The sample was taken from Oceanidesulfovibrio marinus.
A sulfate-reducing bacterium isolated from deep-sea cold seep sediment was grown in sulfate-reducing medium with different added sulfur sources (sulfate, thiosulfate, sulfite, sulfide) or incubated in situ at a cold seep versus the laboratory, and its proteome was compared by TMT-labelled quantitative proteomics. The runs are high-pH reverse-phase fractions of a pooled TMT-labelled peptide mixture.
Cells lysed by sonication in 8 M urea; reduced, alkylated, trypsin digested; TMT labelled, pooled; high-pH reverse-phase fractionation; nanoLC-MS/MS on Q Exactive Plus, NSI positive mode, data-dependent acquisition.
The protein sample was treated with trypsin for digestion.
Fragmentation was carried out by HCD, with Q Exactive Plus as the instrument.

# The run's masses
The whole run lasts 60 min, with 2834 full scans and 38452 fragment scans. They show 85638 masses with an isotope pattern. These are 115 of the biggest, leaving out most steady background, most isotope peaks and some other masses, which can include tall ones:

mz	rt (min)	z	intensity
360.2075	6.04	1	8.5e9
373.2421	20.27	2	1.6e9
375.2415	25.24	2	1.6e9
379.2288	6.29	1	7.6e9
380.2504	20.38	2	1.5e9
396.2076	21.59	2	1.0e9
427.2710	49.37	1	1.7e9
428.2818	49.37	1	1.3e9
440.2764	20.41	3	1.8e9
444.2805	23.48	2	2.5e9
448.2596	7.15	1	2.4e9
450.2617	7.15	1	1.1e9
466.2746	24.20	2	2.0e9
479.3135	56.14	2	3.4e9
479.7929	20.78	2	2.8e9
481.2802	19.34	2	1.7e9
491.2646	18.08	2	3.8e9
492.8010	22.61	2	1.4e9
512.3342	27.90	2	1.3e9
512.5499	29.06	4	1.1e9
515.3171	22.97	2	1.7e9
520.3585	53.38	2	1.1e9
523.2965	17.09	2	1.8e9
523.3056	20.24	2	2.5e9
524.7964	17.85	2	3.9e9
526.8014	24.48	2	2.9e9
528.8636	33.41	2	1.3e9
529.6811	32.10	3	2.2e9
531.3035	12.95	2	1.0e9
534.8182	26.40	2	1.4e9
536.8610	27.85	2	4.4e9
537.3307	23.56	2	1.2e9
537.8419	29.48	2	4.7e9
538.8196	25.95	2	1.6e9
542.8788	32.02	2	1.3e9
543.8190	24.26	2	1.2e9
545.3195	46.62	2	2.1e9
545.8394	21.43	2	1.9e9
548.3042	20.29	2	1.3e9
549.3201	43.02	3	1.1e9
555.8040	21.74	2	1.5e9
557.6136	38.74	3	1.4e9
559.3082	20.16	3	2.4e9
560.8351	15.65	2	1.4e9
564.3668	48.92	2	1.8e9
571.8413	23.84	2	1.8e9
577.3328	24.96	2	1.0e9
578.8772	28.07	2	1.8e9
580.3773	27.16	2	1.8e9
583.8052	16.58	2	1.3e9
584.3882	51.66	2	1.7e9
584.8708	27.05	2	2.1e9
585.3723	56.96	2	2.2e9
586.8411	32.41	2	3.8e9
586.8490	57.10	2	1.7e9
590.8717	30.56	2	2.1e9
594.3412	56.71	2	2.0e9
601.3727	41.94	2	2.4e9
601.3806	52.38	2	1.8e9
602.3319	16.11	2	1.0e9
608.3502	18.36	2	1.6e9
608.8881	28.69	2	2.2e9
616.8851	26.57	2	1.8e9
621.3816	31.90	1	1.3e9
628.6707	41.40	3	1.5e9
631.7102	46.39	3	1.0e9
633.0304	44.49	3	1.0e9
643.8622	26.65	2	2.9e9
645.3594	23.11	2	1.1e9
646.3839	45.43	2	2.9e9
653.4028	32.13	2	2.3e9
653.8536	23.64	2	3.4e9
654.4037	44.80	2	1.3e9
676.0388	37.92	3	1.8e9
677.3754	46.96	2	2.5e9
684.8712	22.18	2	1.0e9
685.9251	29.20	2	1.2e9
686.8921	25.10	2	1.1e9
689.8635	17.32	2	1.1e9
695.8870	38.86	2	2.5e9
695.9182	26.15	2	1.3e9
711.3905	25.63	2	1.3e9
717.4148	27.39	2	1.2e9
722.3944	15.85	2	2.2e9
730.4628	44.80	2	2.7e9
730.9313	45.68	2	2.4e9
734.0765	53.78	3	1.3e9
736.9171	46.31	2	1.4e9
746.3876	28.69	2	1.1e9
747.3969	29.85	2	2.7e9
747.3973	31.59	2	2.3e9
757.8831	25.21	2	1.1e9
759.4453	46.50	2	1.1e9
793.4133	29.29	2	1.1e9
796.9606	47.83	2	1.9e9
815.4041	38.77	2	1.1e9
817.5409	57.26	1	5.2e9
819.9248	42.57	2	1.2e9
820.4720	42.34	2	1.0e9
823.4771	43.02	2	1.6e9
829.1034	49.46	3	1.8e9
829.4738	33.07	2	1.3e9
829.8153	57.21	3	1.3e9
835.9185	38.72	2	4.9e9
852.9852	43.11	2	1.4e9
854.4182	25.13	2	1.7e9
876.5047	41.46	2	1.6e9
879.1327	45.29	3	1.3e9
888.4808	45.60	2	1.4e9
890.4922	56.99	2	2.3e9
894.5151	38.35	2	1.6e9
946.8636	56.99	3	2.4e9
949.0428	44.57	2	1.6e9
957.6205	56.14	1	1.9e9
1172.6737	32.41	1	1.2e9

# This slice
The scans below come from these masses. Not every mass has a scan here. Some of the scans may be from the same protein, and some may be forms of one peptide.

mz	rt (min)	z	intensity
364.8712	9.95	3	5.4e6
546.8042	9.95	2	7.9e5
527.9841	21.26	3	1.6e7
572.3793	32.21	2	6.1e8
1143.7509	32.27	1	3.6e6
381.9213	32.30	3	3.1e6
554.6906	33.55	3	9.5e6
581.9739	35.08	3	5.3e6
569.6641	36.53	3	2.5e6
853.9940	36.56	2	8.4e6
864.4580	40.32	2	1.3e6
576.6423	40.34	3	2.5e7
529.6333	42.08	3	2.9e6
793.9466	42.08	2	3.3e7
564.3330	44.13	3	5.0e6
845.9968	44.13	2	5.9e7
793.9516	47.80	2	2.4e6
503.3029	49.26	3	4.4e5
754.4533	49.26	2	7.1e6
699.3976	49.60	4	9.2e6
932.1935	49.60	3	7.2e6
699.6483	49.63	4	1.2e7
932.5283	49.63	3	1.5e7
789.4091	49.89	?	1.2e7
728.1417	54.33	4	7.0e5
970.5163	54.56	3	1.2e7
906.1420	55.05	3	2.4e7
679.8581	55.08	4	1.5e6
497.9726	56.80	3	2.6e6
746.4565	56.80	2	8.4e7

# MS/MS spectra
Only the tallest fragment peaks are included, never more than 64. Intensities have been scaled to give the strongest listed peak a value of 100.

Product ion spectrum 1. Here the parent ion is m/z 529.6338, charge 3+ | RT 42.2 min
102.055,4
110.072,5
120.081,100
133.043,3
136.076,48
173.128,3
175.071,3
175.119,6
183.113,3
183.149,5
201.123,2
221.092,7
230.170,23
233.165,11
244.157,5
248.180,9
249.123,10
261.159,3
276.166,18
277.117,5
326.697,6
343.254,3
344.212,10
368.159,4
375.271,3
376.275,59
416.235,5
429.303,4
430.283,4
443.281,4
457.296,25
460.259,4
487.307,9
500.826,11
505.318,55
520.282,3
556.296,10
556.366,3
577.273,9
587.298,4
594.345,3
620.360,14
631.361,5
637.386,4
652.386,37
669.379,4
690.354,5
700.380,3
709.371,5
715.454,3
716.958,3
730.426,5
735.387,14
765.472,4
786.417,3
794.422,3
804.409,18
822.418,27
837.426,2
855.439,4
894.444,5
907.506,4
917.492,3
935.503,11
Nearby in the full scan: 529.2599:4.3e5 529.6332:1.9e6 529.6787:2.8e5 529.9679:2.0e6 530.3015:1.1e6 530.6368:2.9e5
Interpretation: (+229.16)-NLYN(+0.98)SLFEK(+229.16)
Match confidence: high
Also possible: n/a
Protein: MBL fold metallo-hydrolase (E8L03_18580, A0ABX6NJG1)
Peak identities: {"E immonium": 102.055, "F immonium": 120.081, "Y immonium": 136.076, "SL-28 internal": 173.128, "SL-18 internal": 183.113, "SL internal": 201.123, "intact tag": 230.170, "LF-28 internal": 233.165, "y2-18^2+": 244.157, "FE-28 internal": 249.123, "LF internal": 261.159, "FE internal": 277.117, "y3^2+": 326.697, "b1": 344.212, "y1": 376.275, "a2": 429.303, "b2": 457.296, "y2-18": 487.307, "y2": 505.318, "b3": 620.360, "y3": 652.386, "b4": 735.387, "y4": 765.472, "a5": 794.422, "b5-18": 804.409, "b5": 822.418, "a6": 907.506, "b6-18": 917.492, "b6": 935.503}

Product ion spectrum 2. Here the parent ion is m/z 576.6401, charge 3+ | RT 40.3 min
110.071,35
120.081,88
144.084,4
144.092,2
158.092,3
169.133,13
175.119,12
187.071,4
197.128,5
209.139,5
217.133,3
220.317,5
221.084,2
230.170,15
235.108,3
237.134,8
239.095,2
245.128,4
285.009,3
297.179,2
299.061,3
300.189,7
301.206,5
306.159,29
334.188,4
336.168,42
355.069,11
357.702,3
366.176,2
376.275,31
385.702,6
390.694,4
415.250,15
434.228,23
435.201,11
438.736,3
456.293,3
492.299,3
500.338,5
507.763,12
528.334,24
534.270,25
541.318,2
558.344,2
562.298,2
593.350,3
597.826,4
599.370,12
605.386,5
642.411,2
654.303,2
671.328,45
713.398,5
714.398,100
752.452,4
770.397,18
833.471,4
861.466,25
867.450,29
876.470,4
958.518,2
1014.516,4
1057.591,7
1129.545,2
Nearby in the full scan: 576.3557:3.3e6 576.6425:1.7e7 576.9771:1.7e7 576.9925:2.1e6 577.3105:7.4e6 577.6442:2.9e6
Interpretation: (+229.16)-ANLADFPVHVEMR
Match confidence: high
Also possible: n/a
Protein: ATP-grasp domain-containing protein (E8L03_03710, A0ABX6NLV3)
Peak identities: {"H immonium": 110.071, "F immonium": 120.081, "y1-17": 158.092, "PV-28 internal": 169.133, "y1": 175.119, "AD internal": 187.071, "PV internal": 197.128, "VH-28 internal": 209.139, "FP-28 internal": 217.133, "intact tag": 230.170, "VH internal": 237.134, "FP internal": 245.128, "b1": 301.206, "y2": 306.159, "PVH internal": 334.188, "y5^2+": 336.168, "HVE internal": 366.176, "y6^2+": 385.702, "b2": 415.250, "y7^2+": 434.228, "y3": 435.201, "a3": 500.338, "y8^2+": 507.763, "b3": 528.334, "y4": 534.270, "PVHVE internal": 562.298, "b9^2+": 597.826, "b4": 599.370, "y5-17": 654.303, "y5": 671.328, "b5": 714.398, "y6": 770.397, "a6": 833.471, "b6": 861.466, "y7": 867.450, "b7": 958.518, "y8": 1014.516, "b8": 1057.591, "y9": 1129.545}

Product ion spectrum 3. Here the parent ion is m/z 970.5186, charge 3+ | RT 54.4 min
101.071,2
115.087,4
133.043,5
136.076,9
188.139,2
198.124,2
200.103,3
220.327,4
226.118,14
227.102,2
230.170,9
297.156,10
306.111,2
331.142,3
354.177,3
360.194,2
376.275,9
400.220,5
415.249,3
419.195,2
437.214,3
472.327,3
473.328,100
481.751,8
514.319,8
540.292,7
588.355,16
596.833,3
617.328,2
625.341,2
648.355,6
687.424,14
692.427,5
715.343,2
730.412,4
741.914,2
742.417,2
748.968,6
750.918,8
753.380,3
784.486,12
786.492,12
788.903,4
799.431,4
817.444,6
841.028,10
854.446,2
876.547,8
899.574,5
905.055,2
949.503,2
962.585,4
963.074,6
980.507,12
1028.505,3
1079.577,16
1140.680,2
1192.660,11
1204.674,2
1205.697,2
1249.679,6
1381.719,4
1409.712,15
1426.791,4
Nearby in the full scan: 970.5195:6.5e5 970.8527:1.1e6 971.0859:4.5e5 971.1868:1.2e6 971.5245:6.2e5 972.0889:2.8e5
Interpretation: (+229.16)-GLGC(+57.02)LSYVLGC(+57.02)PQAGTM(+15.99)IVVDPK(+229.16)
Match confidence: high
Also possible: n/a
Protein: MBL fold metallo-hydrolase (E8L03_18580, A0ABX6NJG1)
Peak identities: {"Q immonium": 101.071, "C(cam) immonium": 133.043, "Y immonium": 136.076, "PQ-28 internal": 198.124, "QA internal": 200.103, "PQ internal": 226.118, "intact tag": 230.170, "PQA internal": 297.156, "GTM(+15.99) internal": 306.111, "LGC(+57.02) internal": 331.142, "PQAG internal": 354.177, "M(+15.99)IV internal": 360.194, "y1": 376.275, "GTM(+15.99)I internal": 419.195, "y2": 473.328, "y3": 588.355, "b4": 617.328, "y4": 687.424, "b5": 730.412, "y12-18^2+": 741.914, "y12-18^2+ isotope": 742.417, "y12^2+": 750.918, "y5": 786.492, "b6-18": 799.431, "b6": 817.444, "y6": 899.574, "b7": 980.507, "b8": 1079.577, "y9-64": 1140.680, "b9": 1192.660, "y9": 1204.674, "b10": 1249.679, "a11": 1381.719, "b11": 1409.712}

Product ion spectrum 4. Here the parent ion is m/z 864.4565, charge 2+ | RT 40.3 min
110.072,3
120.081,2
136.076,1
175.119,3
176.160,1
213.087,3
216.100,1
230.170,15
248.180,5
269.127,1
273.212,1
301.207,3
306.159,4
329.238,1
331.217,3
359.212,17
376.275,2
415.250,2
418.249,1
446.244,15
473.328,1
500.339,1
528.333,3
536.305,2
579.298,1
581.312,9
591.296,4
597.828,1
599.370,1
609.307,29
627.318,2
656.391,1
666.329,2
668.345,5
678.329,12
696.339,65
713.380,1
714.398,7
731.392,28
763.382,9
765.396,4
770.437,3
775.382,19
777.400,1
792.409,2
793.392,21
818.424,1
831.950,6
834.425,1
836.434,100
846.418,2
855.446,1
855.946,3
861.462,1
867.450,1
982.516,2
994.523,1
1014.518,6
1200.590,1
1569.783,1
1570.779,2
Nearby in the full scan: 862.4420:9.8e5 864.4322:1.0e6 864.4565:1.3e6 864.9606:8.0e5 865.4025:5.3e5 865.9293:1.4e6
Same neutral mass as scan 2, in a different charge state and at about the same time. Shared peaks include that scan's b4, b5, b6, b9^2+, y1, y2, y7 and y8.
Interpretation: (+229.16)-ANLADFPVHVEMR
Match confidence: fairly high
Also possible: n/a
Protein: ATP-grasp domain-containing protein (E8L03_03710, A0ABX6NLV3)
Peak identities: {"H immonium": 110.072, "F immonium": 120.081, "y1": 175.119, "intact tag": 230.170, "a1": 273.212, "b1": 301.207, "y2": 306.159, "b2": 415.250, "a3": 500.339, "b3": 528.333, "b9^2+": 597.828, "b4": 599.370, "b5": 714.398, "b12^2+": 777.400, "precursor-18^2+": 855.446, "precursor-17^2+": 855.946, "b6": 861.462, "y7": 867.450, "y8": 1014.518, "y10": 1200.590}

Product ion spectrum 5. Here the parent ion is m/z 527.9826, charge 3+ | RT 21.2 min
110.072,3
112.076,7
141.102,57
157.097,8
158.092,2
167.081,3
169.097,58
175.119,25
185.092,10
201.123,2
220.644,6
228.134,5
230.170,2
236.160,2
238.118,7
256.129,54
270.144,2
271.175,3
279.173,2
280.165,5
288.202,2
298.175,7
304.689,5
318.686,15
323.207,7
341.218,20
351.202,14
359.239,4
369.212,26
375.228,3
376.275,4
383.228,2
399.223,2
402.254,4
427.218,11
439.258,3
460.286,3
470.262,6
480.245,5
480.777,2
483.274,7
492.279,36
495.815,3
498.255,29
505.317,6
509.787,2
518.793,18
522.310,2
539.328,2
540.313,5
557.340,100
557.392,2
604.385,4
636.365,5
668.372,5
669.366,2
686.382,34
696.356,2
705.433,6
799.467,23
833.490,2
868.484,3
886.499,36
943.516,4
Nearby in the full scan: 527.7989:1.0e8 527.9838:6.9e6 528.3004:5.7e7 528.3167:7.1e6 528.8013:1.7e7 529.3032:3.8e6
Interpretation: (+229.16)-ATPHLQTVEK(+229.16)
Match confidence: medium
Also possible: n/a
Protein: Phosphoglycerate kinase (pgk, A0A6P1ZLI5), if the peptide is right
Peak identities: {"H immonium": 110.072, "intact tag": 230.170, "b4^2+": 318.686, "b5^2+": 375.228, "y1": 376.275, "b2": 402.254, "b6^2+": 439.258, "b7-18^2+": 480.777, "y2": 505.317, "precursor-17^3+": 522.310, "y3": 604.385, "b4": 636.365, "y4": 705.433, "y5": 833.490}

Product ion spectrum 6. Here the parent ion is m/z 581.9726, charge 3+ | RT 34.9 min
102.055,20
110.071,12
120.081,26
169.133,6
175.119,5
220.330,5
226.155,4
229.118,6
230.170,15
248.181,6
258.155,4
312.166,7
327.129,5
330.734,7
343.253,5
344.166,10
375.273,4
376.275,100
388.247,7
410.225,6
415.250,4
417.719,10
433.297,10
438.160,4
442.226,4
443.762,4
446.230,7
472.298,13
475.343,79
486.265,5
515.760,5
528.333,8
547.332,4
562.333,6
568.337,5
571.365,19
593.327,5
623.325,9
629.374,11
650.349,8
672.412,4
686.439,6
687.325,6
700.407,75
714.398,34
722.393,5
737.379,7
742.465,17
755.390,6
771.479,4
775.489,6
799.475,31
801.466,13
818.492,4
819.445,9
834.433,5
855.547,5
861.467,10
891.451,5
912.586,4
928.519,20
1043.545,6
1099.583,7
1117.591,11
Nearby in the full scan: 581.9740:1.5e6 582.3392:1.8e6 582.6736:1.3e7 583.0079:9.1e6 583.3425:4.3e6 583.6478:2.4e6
Against scan 2, the neutral mass is about 16.00 Da heavier. The peaks in common include scan 2's b2, b3, b5, b6 and y1. Moved by the same mass, divided by the ion's charge: that scan's y5 to 687.325, y5^2+ to 344.166, y7^2+ to 442.226, y8^2+ to 515.760.
Interpretation: (+229.16)-ANLADFPVHVEM(+15.99)R
Match confidence: high
Also possible: n/a
Protein: ATP-grasp domain-containing protein (E8L03_03710, A0ABX6NLV3)
Peak identities: {"E immonium": 102.055, "H immonium": 110.071, "F immonium": 120.081, "y1": 175.119, "intact tag": 230.170, "y2-64": 258.155, "y5-64^2+": 312.166, "y5^2+": 344.166, "y7-64^2+": 410.225, "b2": 415.250, "y7^2+": 442.226, "y4-64": 486.265, "y8^2+": 515.760, "b3": 528.333, "y5-64": 623.325, "y5": 687.325, "b5": 714.398, "y6-64": 722.393, "y7-64": 819.445, "b6": 861.467}

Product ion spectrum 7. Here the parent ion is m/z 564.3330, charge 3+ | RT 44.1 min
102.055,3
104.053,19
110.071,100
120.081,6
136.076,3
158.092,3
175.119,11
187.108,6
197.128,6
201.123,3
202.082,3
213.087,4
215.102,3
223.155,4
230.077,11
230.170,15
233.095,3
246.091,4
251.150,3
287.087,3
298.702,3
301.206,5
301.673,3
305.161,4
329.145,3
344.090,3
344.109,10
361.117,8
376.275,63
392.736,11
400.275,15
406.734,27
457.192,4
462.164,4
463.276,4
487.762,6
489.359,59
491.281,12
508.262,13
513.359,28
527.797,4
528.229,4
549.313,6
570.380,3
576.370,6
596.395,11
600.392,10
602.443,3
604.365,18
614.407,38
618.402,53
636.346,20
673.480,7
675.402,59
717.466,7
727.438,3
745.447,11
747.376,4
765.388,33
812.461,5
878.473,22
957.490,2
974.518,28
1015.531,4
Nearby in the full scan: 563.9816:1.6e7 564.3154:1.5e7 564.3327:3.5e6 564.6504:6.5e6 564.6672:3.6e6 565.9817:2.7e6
Interpretation: (+229.16)-AVLTMNDVELK(+229.16)
Match confidence: high
Also possible: n/a
Protein: Phosphoglycerate kinase (pgk, A0A6P1ZLI5)
Peak identities: {"E immonium": 102.055, "M immonium": 104.053, "DV-28 internal": 187.108, "ND-28 internal": 202.082, "DV internal": 215.102, "ND internal": 230.077, "intact tag": 230.170, "TM internal": 233.095, "MN internal": 246.091, "b1": 301.206, "NDV internal": 329.145, "MND internal": 361.117, "y1": 376.275, "b2": 400.275, "TMND internal": 462.164, "y2": 489.359, "b3": 513.359, "b4-18": 596.395, "y3-18": 600.392, "b4": 614.407, "y3": 618.402, "y4": 717.466, "b5-18": 727.438, "b5": 745.447, "b7-17": 957.490, "b7": 974.518}
Apparently also in the isolation window: (+229.16)-FNLAHIESGGIFR, charge 3, m/z 563.98; its peaks: y1 175.119, b2 491.281, y5 549.313, b3 604.365, y6 636.346, b4 675.402, y7 765.388, b5 812.461, y8 878.473, y9 1015.531

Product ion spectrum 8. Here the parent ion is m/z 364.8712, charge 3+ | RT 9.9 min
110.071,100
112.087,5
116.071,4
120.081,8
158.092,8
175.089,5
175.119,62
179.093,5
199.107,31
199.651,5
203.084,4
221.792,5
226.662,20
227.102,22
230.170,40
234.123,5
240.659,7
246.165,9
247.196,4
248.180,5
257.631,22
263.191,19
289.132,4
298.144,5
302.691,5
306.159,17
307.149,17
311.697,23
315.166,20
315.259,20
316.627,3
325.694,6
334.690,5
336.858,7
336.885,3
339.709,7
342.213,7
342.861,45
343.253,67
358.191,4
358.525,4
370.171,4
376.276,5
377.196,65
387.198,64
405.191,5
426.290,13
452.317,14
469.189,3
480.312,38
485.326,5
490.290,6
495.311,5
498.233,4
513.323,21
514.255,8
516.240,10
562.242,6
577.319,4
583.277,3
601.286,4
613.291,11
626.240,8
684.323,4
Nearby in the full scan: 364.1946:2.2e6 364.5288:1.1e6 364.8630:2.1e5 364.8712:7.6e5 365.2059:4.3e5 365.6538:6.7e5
Interpretation: (+229.16)-LHPEPDR
Match confidence: high
Also possible: n/a
Protein: Lipoyl synthase (lipA, A0ABX6NMN0)
Peak identities: {"H immonium": 110.071, "R-17 immonium": 112.087, "y1-17": 158.092, "y1": 175.119, "PE-28 internal": 199.107, "PE internal": 227.102, "intact tag": 230.170, "b2^2+": 240.659, "y5-18^2+": 298.144, "y5^2+": 307.149, "a1": 315.259, "b1": 343.253, "y3-17": 370.171, "y3": 387.198, "a2": 452.317, "b2": 480.312, "y4-18": 498.233, "y4": 516.240, "y5": 613.291}
Apparently also in the isolation window: (+229.16)-LM(+15.99)SHAMR, charge 3, m/z 364.19; its peaks: y2 306.159, y3 377.196, b2 490.290, y4 514.255, b3 577.319, y5 601.286

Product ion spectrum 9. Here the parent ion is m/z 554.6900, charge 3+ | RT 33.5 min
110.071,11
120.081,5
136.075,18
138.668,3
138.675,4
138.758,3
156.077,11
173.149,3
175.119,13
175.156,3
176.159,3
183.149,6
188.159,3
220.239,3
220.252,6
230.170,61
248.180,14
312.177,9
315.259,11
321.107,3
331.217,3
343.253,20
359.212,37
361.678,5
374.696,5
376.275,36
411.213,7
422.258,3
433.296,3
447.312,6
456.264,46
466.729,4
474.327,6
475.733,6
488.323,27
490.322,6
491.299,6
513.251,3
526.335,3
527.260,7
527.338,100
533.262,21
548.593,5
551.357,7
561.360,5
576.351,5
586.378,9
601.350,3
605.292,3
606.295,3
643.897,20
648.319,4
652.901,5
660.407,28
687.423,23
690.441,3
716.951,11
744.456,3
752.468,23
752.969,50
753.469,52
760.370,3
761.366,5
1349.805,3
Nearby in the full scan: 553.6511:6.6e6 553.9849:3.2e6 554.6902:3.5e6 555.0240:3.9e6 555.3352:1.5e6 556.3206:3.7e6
Interpretation: (+229.16)-IFAGK(+229.16)PVDK(+229.16)
Match confidence: high
Also possible: n/a
Protein: MBL fold metallo-hydrolase (E8L03_18580, A0ABX6NJG1)
Peak identities: {"F immonium": 120.081, "intact tag": 230.170, "a1": 315.259, "b1": 343.253, "y1": 376.275, "b5^2+": 488.323, "b2": 490.322, "y2": 491.299, "y6^2+": 551.357, "b3": 561.360, "b7^2+": 586.378, "b8^2+": 643.897, "y8^2+": 660.407, "y4": 687.423}

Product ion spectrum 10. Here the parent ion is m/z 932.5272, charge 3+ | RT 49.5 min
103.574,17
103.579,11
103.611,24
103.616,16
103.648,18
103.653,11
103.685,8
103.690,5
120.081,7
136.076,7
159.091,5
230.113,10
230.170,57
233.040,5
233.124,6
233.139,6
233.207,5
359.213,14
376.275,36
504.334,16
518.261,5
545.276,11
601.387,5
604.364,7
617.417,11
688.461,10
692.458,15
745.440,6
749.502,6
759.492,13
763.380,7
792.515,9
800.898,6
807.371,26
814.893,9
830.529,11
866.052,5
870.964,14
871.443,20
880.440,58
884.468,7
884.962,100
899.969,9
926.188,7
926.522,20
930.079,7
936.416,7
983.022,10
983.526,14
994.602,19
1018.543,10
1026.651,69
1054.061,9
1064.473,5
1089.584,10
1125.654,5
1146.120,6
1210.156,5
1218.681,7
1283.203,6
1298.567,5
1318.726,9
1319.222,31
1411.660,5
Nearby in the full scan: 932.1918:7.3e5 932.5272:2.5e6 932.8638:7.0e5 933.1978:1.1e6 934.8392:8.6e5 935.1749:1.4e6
Interpretation: (+229.16)-EGEFDEQFSLK(+229.16)PVAAALQK(+229.16) via the M+1 peak
Match confidence: high
Also possible: n/a
Protein: Phosphoglycerate kinase (pgk, A0A6P1ZLI5)
Peak identities: {"F immonium": 120.081, "intact tag": 230.170, "b1": 359.213, "y1": 376.275, "y2": 504.334, "b3": 545.276, "y3": 617.417, "y4": 688.461, "y9^2+": 692.458, "y5": 759.492, "y11^2+": 792.515, "b5": 807.371, "y6": 830.529, "y12^2+": 866.052, "b11^2+": 884.962, "precursor-18^3+": 926.188, "precursor-17^3+": 926.522, "y13^2+": 930.079, "b6": 936.416, "b13^2+": 983.022, "b13^2+ isotope": 983.526, "y14^2+": 994.602, "b14^2+": 1018.543, "y8": 1026.651, "b15^2+": 1054.061, "b7": 1064.473, "b16^2+": 1089.584, "y16^2+": 1125.654, "b17^2+": 1146.120, "b18^2+": 1210.156, "y18^2+": 1218.681, "b9": 1298.567, "b10": 1411.660}

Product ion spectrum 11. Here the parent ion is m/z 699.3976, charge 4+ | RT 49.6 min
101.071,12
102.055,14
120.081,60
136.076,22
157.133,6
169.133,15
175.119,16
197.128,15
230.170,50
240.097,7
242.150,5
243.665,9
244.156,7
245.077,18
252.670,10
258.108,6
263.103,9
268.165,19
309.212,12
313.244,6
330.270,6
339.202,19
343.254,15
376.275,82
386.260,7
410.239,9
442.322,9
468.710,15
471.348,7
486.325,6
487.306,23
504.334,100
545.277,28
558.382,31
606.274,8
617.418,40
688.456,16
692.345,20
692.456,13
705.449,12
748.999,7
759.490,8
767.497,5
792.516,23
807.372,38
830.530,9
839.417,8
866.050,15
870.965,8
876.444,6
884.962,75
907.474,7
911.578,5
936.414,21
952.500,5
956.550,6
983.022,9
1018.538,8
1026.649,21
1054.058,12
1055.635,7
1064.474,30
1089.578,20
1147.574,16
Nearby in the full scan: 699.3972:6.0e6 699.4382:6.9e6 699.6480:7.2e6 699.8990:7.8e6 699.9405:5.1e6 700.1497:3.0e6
Interpretation: (+229.16)-EGEFDEQFSLK(+229.16)PVAAALQK(+229.16)
Match confidence: high
Also possible: n/a
Protein: Phosphoglycerate kinase (pgk, A0A6P1ZLI5)
Peak identities: {"Q immonium": 101.071, "E immonium": 102.055, "F immonium": 120.081, "PV-28 internal": 169.133, "PV internal": 197.128, "intact tag": 230.170, "EQ-18 internal": 240.097, "LQ internal": 242.150, "y2-17^2+": 244.156, "DE internal": 245.077, "y2^2+": 252.670, "EQ internal": 258.108, "FD internal": 263.103, "PVA internal": 268.165, "y3^2+": 309.212, "PVAA internal": 339.202, "y1": 376.275, "PVAAA internal": 410.239, "LK(+229.16) internal": 471.348, "y2-18": 486.325, "y2-17": 487.306, "y2": 504.334, "b3": 545.277, "SLK(+229.16) internal": 558.382, "y3": 617.418, "y4": 688.456, "b4": 692.345, "y9^2+": 692.456, "FSLK(+229.16) internal": 705.449, "y10^2+": 748.999, "y5": 759.490, "y11^2+": 792.516, "b5": 807.372, "y6": 830.530, "y12^2+": 866.050, "b11-17^2+": 876.444, "b11^2+": 884.962, "b6": 936.414, "b13^2+": 983.022, "b14^2+": 1018.538, "y8": 1026.649, "b15^2+": 1054.058, "b7": 1064.474, "b16^2+": 1089.578}

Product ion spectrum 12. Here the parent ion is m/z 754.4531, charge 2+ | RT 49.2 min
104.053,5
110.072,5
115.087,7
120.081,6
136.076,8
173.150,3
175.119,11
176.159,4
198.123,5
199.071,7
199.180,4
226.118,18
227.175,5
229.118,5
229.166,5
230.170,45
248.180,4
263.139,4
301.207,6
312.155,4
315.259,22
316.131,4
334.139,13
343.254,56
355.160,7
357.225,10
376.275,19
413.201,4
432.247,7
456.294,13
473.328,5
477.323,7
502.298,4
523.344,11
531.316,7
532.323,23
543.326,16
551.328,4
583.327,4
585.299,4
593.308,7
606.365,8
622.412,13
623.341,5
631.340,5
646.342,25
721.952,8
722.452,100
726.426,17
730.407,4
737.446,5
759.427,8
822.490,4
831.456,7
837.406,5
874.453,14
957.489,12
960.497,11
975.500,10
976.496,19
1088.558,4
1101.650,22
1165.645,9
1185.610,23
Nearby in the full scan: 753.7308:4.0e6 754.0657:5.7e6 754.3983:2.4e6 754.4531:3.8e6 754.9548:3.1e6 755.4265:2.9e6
Interpretation: (+229.16)-LPAM(+15.99)IDVFK(+229.16)
Match confidence: high
Also possible: n/a
Protein: ATP-grasp domain-containing protein (E8L03_03710, A0ABX6NLV3)
Peak identities: {"M immonium": 104.053, "F immonium": 120.081, "intact tag": 230.170, "a1": 315.259, "PAM(+15.99) internal": 316.131, "b1": 343.254, "y1": 376.275, "y2": 523.344, "y8-64^2+": 551.328, "y8^2+": 583.327, "y3": 622.412, "precursor-64^2+": 722.452, "b6-64": 822.490, "y8-64": 1101.650, "y8": 1165.645}
Apparently also in the isolation window: (+229.16)-AMVDLDTVPQETVEEVVR, charge 3, m/z 753.73; its peaks: y1 175.119, b2 432.247, y4 502.298, b3 531.316, y5 631.340, b4 646.342, y6 730.407, b5 759.427, y7 831.456, b6 874.453, y8 960.497, b7 975.500, y9 1088.558, y10 1185.610

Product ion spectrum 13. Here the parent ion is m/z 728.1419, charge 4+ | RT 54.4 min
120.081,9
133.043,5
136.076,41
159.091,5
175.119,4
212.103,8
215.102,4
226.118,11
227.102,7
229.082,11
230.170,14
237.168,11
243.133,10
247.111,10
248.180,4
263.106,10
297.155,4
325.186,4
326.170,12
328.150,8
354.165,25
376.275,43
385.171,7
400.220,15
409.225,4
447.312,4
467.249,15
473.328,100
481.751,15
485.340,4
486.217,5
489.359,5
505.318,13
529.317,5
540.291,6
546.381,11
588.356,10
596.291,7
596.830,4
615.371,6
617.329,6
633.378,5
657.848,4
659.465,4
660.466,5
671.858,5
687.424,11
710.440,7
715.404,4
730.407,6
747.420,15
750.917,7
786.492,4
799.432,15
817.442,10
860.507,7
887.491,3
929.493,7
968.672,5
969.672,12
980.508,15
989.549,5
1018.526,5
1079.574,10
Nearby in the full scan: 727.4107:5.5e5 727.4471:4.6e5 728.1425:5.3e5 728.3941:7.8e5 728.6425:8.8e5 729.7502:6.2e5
The same neutral mass as scan 3, at another charge and at about the same time. Shared peaks include that scan's b7, b8, y1, y2, y3, y4, y5 and y12^2+.
Interpretation: (+229.16)-GLGC(+57.02)LSYVLGC(+57.02)PQAGTM(+15.99)IVVDPK(+229.16)
Match confidence: high
Also possible: n/a
Protein: MBL fold metallo-hydrolase (E8L03_18580, A0ABX6NJG1)
Peak identities: {"C(cam) immonium": 133.043, "Y immonium": 136.076, "VD internal": 215.102, "PQ internal": 226.118, "intact tag": 230.170, "y2^2+": 237.168, "PQA internal": 297.155, "y1": 376.275, "y2": 473.328, "y3": 588.356, "b4": 617.329, "y4": 687.424, "b5": 730.407, "y12^2+": 750.917, "y5": 786.492, "b6-18": 799.432, "b6": 817.442, "b7": 980.508, "b8": 1079.574}

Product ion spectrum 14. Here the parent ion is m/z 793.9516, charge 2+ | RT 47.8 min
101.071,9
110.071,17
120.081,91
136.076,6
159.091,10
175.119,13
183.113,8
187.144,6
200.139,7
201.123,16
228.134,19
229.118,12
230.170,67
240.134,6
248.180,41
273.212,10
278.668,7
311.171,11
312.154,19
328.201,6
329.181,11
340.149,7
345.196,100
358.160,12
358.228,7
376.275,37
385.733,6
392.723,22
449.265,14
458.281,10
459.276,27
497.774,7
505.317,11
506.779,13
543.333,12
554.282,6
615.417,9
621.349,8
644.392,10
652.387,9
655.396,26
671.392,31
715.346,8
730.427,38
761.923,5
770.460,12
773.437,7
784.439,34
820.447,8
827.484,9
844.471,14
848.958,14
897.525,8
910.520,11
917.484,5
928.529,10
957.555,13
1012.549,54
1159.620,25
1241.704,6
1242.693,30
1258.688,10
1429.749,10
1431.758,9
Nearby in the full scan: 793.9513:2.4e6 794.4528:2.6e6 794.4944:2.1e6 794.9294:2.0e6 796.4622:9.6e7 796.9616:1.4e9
The same neutral mass as scan 1, at another charge, but 6 min later. A modification may sit on another residue here, which would move the fragments between the two sites. Shared peaks include that scan's y1, y2 and y3.
Interpretation: (+229.16)-N(+0.98)LYNSLFEK(+229.16)
Match confidence: fairly high
Also possible: n/a
Protein: MBL fold metallo-hydrolase (E8L03_18580, A0ABX6NJG1)
Peak identities: {"F immonium": 120.081, "Y immonium": 136.076, "intact tag": 230.170, "b1": 345.196, "y1": 376.275, "b2": 458.281, "y2": 505.317, "b3": 621.349, "y3": 652.387, "b6-18": 917.484, "y8": 1242.693}

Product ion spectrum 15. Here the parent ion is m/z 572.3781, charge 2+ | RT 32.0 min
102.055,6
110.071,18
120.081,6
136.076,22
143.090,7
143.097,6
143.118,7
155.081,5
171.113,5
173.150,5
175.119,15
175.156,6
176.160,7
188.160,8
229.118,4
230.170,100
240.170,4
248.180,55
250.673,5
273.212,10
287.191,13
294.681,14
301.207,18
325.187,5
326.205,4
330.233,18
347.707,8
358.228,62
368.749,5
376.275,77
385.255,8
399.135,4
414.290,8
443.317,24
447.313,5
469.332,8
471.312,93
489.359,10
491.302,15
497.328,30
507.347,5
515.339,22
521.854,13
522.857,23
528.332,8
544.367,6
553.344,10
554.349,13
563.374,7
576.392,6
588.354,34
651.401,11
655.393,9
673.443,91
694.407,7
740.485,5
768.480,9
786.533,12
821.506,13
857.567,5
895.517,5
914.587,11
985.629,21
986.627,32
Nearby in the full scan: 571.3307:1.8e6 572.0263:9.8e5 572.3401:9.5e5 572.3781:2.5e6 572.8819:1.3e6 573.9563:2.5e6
Interpretation: (+229.16)-GALPSIK(+229.16)
Match confidence: high
Also possible: n/a
Protein: Phosphoglycerate kinase (pgk, A0A6P1ZLI5)
Peak identities: {"intact tag": 230.170, "b1": 287.191, "a2": 330.233, "b2": 358.228, "y1": 376.275, "y5-17^2+": 385.255, "a3": 443.317, "b3": 471.312, "y2": 489.359, "precursor-18^2+": 563.374, "y3": 576.392, "b5": 655.393, "y4": 673.443, "a6": 740.485, "b6": 768.480, "y5": 786.533, "y6": 857.567}

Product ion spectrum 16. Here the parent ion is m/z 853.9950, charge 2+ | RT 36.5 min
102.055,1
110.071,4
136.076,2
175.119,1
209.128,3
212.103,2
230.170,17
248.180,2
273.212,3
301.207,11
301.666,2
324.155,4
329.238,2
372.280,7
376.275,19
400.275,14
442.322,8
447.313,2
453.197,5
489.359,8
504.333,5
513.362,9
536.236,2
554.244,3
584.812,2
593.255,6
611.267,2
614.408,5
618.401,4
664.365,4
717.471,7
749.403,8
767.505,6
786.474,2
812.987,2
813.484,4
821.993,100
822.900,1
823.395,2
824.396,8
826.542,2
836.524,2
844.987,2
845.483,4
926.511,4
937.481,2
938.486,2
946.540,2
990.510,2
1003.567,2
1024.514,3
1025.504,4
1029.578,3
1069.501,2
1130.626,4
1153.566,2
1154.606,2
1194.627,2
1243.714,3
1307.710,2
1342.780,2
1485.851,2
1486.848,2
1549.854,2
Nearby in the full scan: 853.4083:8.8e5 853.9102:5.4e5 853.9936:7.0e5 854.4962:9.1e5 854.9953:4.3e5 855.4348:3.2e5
Relative to scan 7, this peptide measures about 16.00 Da heavier. Shared peaks include scan 7's b1, b2, b3, b4, y1, y2, y3 and y4. Shifted by that mass: scan 7's b7 to 990.510.
Interpretation: (+229.16)-AVLTM(+15.99)NDVELK(+229.16)
Match confidence: high
Also possible: n/a
Protein: Phosphoglycerate kinase (pgk, A0A6P1ZLI5)
Peak identities: {"E immonium": 102.055, "intact tag": 230.170, "a1": 273.212, "b1": 301.207, "a2": 372.280, "y1": 376.275, "b2": 400.275, "y2": 489.359, "b3": 513.362, "b4": 614.408, "y3": 618.401, "y4": 717.471, "precursor-64^2+": 821.993, "precursor-18^2+": 844.987, "precursor-17^2+": 845.483, "b7-64": 926.511, "y6": 946.540, "b7": 990.510, "y7-64": 1029.578, "y8-64": 1130.626, "y8": 1194.627, "y9-64": 1243.714, "y9": 1307.710, "y10-64": 1342.780}

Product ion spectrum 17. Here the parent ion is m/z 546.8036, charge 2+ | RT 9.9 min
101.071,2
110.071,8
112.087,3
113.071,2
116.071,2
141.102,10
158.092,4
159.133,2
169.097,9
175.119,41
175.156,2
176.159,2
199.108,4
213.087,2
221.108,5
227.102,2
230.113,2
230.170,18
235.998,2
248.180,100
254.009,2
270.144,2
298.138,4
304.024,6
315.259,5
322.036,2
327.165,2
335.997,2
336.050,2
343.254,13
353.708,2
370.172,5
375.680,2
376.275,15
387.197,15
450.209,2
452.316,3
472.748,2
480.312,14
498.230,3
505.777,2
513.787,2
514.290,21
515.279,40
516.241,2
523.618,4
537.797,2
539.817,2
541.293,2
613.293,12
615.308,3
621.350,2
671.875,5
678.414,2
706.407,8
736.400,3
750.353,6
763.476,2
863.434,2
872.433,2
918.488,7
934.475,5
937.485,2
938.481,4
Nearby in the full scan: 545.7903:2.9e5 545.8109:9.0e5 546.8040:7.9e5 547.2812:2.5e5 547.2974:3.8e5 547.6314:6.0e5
The same neutral mass as scan 8, in a different charge state and at about the same time. Recurring here: scan 8's b1, b2, y1, y3, y4 and y5.
Interpretation: (+229.16)-LHPEPDR
Match confidence: high
Also possible: n/a
Protein: Lipoyl synthase (lipA, A0ABX6NMN0)
Peak identities: {"H immonium": 110.071, "R-17 immonium": 112.087, "y1-17": 158.092, "y1": 175.119, "intact tag": 230.170, "a1": 315.259, "b1": 343.254, "b4^2+": 353.708, "y3-17": 370.172, "y6^2+": 375.680, "y3": 387.197, "a2": 452.316, "b2": 480.312, "y4-18": 498.230, "y4": 516.241, "precursor-18^2+": 537.797, "y5": 613.293, "a4": 678.414, "b4": 706.407, "y6": 750.353, "b6": 918.488}

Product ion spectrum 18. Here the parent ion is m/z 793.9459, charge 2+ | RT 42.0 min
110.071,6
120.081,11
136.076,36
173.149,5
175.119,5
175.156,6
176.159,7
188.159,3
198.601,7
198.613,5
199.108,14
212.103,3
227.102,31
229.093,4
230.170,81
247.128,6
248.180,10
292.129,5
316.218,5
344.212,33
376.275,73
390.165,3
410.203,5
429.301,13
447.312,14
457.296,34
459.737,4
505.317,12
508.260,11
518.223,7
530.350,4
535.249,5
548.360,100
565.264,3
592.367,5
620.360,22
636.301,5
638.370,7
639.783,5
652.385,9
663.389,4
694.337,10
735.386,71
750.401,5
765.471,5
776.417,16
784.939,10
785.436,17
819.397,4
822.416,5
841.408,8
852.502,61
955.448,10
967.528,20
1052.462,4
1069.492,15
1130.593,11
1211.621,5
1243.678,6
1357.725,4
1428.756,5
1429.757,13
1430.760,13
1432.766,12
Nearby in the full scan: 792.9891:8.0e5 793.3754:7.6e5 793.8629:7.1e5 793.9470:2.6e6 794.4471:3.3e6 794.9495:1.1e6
Same neutral mass as scan 1, in a different charge state and at about the same time. Recurring here: scan 1's b2, b3, b4, b5, y1, y2, y3 and y4.
Interpretation: (+229.16)-NLYN(+0.98)SLFEK(+229.16)
Match confidence: high
Also possible: n/a
Protein: MBL fold metallo-hydrolase (E8L03_18580, A0ABX6NJG1)
Peak identities: {"F immonium": 120.081, "Y immonium": 136.076, "intact tag": 230.170, "a1": 316.218, "b1": 344.212, "y1": 376.275, "a2": 429.301, "b2": 457.296, "y2": 505.317, "a3": 592.367, "b3": 620.360, "y3": 652.385, "b4": 735.386, "y4": 765.471, "precursor-18^2+": 784.939, "precursor-17^2+": 785.436, "b5": 822.416, "y5": 852.502, "y6": 967.528, "y7": 1130.593, "b8": 1211.621, "y8": 1243.678}

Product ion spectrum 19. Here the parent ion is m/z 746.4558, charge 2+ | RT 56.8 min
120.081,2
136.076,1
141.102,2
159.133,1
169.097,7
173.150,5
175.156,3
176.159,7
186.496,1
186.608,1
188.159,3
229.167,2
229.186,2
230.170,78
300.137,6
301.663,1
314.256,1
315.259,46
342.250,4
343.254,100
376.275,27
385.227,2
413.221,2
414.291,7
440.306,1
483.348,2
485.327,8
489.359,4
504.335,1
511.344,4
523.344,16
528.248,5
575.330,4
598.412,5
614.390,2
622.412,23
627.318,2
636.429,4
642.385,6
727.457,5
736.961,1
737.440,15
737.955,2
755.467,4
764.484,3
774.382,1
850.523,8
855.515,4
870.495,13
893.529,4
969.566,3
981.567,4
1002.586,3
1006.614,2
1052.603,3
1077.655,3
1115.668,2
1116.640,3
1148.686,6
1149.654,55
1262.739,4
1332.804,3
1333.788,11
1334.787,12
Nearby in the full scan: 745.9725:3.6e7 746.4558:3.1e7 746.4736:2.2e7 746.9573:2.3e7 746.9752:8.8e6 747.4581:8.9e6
Against scan 12, this peptide measures about 15.99 Da lighter. Shared peaks include that scan's b1, y1, y2 and y3. Moved by the same mass, divided by the ion's charge: scan 12's y8 to 1149.654, y8^2+ to 575.330.
Interpretation: (+229.16)-LPAMIDVFK(+229.16)
Match confidence: high
Also possible: n/a
Protein: ATP-grasp domain-containing protein (E8L03_03710, A0ABX6NLV3)
Peak identities: {"F immonium": 120.081, "PA-28 internal": 141.102, "PA internal": 169.097, "intact tag": 230.170, "PAM internal": 300.137, "a1": 315.259, "b1": 343.254, "y1": 376.275, "PAMI internal": 413.221, "b2": 440.306, "a3": 483.348, "b3": 511.344, "y2": 523.344, "PAMID internal": 528.248, "y8^2+": 575.330, "a4": 614.390, "y3": 622.412, "PAMIDV internal": 627.318, "b4": 642.385, "y4": 737.440, "b5": 755.467, "y5": 850.523, "b6": 870.495, "b7": 969.566, "y6": 981.567, "y7": 1052.603, "b8": 1116.640, "y8": 1149.654}
Apparently also in the isolation window: (+229.16)-IAALEQFLK(+229.16), charge 2, m/z 745.97; its peaks: b2 414.291, b3 485.327, y2 489.359, b4 598.412, y3 636.429, b5 727.457, y4 764.484, b6 855.515, y5 893.529, b7 1002.586, y6 1006.614, y7 1077.655, b8 1115.668, y8 1148.686

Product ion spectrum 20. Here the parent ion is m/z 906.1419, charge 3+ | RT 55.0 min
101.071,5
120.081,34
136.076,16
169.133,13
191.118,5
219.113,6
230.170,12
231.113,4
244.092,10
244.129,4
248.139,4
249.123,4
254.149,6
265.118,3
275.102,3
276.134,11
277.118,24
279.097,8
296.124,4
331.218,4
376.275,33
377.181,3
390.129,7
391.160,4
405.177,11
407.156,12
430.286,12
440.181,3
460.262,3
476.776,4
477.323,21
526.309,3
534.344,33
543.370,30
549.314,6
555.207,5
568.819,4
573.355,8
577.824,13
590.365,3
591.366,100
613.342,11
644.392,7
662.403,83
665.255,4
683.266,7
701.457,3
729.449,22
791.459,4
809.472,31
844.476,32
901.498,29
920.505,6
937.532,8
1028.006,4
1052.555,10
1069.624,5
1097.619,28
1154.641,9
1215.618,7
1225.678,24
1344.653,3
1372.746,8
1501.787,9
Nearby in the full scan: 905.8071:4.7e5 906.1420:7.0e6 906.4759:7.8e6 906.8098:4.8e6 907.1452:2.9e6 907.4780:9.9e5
Interpretation: (+229.16)-TVLWN(+0.98)GPVGAFEYDQFAGGTK(+229.16)
Match confidence: high
Also possible: n/a
Protein: Phosphoglycerate kinase (pgk, A0A6P1ZLI5)
Peak identities: {"Q immonium": 101.071, "F immonium": 120.081, "Y immonium": 136.076, "AF-28 internal": 191.118, "AF internal": 219.113, "intact tag": 230.170, "DQ internal": 244.092, "QF-28 internal": 248.139, "FE-28 internal": 249.123, "GPV internal": 254.149, "QF internal": 276.134, "FE internal": 277.118, "YD internal": 279.097, "b1": 331.218, "y1": 376.275, "DQF internal": 391.160, "GAFE internal": 405.177, "YDQ internal": 407.156, "b2": 430.286, "FEY internal": 440.181, "y7-18^2+": 460.262, "y2": 477.323, "y3": 534.344, "b3": 543.370, "FEYD internal": 555.207, "y4-18": 573.355, "y4": 591.366, "y5-18": 644.392, "y5": 662.403, "a4": 701.457, "b4": 729.449, "y6-18": 791.459, "y6": 809.472, "b5": 844.476, "b6": 901.498, "y7-17": 920.505, "y7": 937.532, "y8": 1052.555, "a8": 1069.624, "b8": 1097.619, "b9": 1154.641, "y9": 1215.618, "b10": 1225.678, "y10": 1344.653, "b11": 1372.746, "b12": 1501.787}

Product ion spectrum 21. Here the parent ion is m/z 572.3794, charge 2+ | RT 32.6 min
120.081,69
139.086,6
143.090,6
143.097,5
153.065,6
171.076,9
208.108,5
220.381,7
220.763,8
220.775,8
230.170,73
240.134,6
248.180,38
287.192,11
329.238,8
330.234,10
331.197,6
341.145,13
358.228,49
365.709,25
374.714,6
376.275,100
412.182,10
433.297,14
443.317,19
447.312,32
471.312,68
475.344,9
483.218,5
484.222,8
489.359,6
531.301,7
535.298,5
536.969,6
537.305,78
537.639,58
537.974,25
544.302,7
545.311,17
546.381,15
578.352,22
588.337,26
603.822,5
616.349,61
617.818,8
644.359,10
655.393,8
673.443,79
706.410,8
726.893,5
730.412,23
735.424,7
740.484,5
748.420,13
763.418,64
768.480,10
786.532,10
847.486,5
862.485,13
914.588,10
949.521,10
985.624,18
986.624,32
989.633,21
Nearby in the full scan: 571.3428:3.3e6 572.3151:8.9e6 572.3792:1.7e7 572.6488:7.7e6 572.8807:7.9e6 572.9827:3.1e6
Same precursor as scan 15. Recurring here: scan 15's b2, b3, b5, b6, y1, y2, y4 and y5.
Interpretation: (+229.16)-GALPSIK(+229.16)
Match confidence: high
Also possible: n/a
Protein: Phosphoglycerate kinase (pgk, A0A6P1ZLI5)
Peak identities: {"intact tag": 230.170, "b1": 287.192, "a2": 330.234, "b2": 358.228, "y1": 376.275, "a3": 443.317, "b3": 471.312, "y2": 489.359, "b5": 655.393, "y4": 673.443, "a6": 740.484, "b6": 768.480, "y5": 786.532}

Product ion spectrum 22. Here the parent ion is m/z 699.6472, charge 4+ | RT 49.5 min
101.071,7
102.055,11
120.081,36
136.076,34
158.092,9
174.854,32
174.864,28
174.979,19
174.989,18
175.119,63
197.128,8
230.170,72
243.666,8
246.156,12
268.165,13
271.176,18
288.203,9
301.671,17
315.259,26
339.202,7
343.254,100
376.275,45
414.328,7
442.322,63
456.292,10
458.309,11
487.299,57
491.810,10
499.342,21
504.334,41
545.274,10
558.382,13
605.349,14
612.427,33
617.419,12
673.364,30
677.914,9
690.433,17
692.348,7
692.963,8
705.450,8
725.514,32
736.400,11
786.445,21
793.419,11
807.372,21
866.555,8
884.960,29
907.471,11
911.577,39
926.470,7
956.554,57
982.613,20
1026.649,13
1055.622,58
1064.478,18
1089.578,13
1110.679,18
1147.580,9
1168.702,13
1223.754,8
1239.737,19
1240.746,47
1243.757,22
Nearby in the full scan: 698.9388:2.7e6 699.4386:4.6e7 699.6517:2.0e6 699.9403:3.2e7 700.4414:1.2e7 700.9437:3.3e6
Interpretation: (+229.16)-EGEFDEQFSLK(+229.16)PVAAALQK(+229.16) via the M+1 peak
Match confidence: fairly high
Also possible: n/a
Protein: Phosphoglycerate kinase (pgk, A0A6P1ZLI5)
Peak identities: {"Q immonium": 101.071, "E immonium": 102.055, "F immonium": 120.081, "intact tag": 230.170, "PVA internal": 268.165, "PVAA internal": 339.202, "y1": 376.275, "y2": 504.334, "b3": 545.274, "SLK(+229.16) internal": 558.382, "y3": 617.419, "b4": 692.348, "FSLK(+229.16) internal": 705.450, "b5": 807.372, "b11^2+": 884.960, "y8": 1026.649, "b7": 1064.478, "b16^2+": 1089.578}

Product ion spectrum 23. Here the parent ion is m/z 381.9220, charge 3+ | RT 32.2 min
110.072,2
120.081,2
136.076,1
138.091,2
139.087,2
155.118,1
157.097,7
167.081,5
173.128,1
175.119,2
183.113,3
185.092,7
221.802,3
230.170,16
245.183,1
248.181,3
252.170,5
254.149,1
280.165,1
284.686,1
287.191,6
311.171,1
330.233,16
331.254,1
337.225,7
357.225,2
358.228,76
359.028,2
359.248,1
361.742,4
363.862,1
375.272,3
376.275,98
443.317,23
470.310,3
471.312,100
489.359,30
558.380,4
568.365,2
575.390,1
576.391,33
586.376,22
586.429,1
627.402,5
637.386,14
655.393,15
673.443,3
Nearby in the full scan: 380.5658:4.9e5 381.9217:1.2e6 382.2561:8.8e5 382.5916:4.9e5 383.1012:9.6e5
The same neutral mass as scan 21, in a different charge state and at about the same time. The peaks in common include scan 21's b1, b2, b3, b5, y1, y2 and y4.
Interpretation: (+229.16)-GALPSIK(+229.16)
Match confidence: high
Also possible: n/a
Protein: Phosphoglycerate kinase (pgk, A0A6P1ZLI5)
Peak identities: {"PS-28 internal": 157.097, "PS-18 internal": 167.081, "PS internal": 185.092, "intact tag": 230.170, "y2^2+": 245.183, "b1": 287.191, "a2": 330.233, "y4^2+": 337.225, "b2": 358.228, "y1-17": 359.248, "y1": 376.275, "a3": 443.317, "b3": 471.312, "y2": 489.359, "y3-18": 558.380, "b4": 568.365, "y3": 576.391, "a5": 627.402, "b5-18": 637.386, "b5": 655.393, "y4": 673.443}

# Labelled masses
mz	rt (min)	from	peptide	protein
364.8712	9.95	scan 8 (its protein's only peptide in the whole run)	(+229.16)-LHPEPDR	lipA (rests on one peptide)
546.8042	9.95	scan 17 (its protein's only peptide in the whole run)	(+229.16)-LHPEPDR	lipA (rests on one peptide)
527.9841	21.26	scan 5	(+229.16)-ATPHLQTVEK(+229.16) (uncertain)	pgk, if the peptide is right
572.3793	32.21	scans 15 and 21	(+229.16)-GALPSIK(+229.16)	pgk
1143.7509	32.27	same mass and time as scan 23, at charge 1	(+229.16)-GALPSIK(+229.16)	pgk
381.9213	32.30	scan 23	(+229.16)-GALPSIK(+229.16)	pgk
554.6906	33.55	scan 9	(+229.16)-IFAGK(+229.16)PVDK(+229.16)	MBL fold metallo-hydrolase (A0ABX6NJG1)
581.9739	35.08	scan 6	(+229.16)-ANLADFPVHVEM(+15.99)R	ATP-grasp domain-containing protein (A0ABX6NLV3)
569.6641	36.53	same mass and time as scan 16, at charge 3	(+229.16)-AVLTM(+15.99)NDVELK(+229.16)	pgk
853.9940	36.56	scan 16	(+229.16)-AVLTM(+15.99)NDVELK(+229.16)	pgk
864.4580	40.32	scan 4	(+229.16)-ANLADFPVHVEMR	ATP-grasp domain-containing protein (A0ABX6NLV3)
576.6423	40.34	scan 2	(+229.16)-ANLADFPVHVEMR	ATP-grasp domain-containing protein (A0ABX6NLV3)
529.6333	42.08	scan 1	(+229.16)-NLYN(+0.98)SLFEK(+229.16)	MBL fold metallo-hydrolase (A0ABX6NJG1)
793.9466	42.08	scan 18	(+229.16)-NLYN(+0.98)SLFEK(+229.16)	MBL fold metallo-hydrolase (A0ABX6NJG1)
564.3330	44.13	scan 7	(+229.16)-AVLTMNDVELK(+229.16)	pgk
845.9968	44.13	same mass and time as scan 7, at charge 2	(+229.16)-AVLTMNDVELK(+229.16)	pgk
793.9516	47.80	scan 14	(+229.16)-N(+0.98)LYNSLFEK(+229.16)	MBL fold metallo-hydrolase (A0ABX6NJG1)
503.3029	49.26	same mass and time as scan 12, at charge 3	(+229.16)-LPAM(+15.99)IDVFK(+229.16)	ATP-grasp domain-containing protein (A0ABX6NLV3)
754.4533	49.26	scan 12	(+229.16)-LPAM(+15.99)IDVFK(+229.16)	ATP-grasp domain-containing protein (A0ABX6NLV3)
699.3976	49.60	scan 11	(+229.16)-EGEFDEQFSLK(+229.16)PVAAALQK(+229.16)	pgk
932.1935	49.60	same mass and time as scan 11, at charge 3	(+229.16)-EGEFDEQFSLK(+229.16)PVAAALQK(+229.16)	pgk
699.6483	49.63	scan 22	(+229.16)-EGEFDEQFSLK(+229.16)PVAAALQK(+229.16) via the M+1 peak	pgk
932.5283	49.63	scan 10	(+229.16)-EGEFDEQFSLK(+229.16)PVAAALQK(+229.16) via the M+1 peak	pgk
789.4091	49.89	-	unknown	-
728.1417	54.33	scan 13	(+229.16)-GLGC(+57.02)LSYVLGC(+57.02)PQAGTM(+15.99)IVVDPK(+229.16)	MBL fold metallo-hydrolase (A0ABX6NJG1)
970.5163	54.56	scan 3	(+229.16)-GLGC(+57.02)LSYVLGC(+57.02)PQAGTM(+15.99)IVVDPK(+229.16)	MBL fold metallo-hydrolase (A0ABX6NJG1)
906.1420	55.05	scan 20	(+229.16)-TVLWN(+0.98)GPVGAFEYDQFAGGTK(+229.16)	pgk
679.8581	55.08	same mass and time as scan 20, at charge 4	(+229.16)-TVLWN(+0.98)GPVGAFEYDQFAGGTK(+229.16)	pgk
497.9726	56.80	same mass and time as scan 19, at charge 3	(+229.16)-LPAMIDVFK(+229.16)	ATP-grasp domain-containing protein (A0ABX6NLV3)
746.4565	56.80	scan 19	(+229.16)-LPAMIDVFK(+229.16)	ATP-grasp domain-containing protein (A0ABX6NLV3)

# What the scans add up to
- Scans 1, 3, 9, 13, 14 and 18: 3 peptides of MBL fold metallo-hydrolase (E8L03_18580, A0ABX6NJG1). These scans cover residues 10-32, 161-169 and 349-357 of its 462 residues.
- Scans 2, 4, 6, 12 and 19: 2 peptides of ATP-grasp domain-containing protein (E8L03_03710, A0ABX6NLV3). These scans cover residues 79-87 and 244-256 of its 389 residues.
- Scans 7, 10, 11, 15, 16, 20, 21, 22 and 23: 4 peptides of Phosphoglycerate kinase (pgk, A0A6P1ZLI5). These scans cover residues 2-12, 39-45, 65-83 and 308-328 of its 392 residues. Scan 5 may belong here too.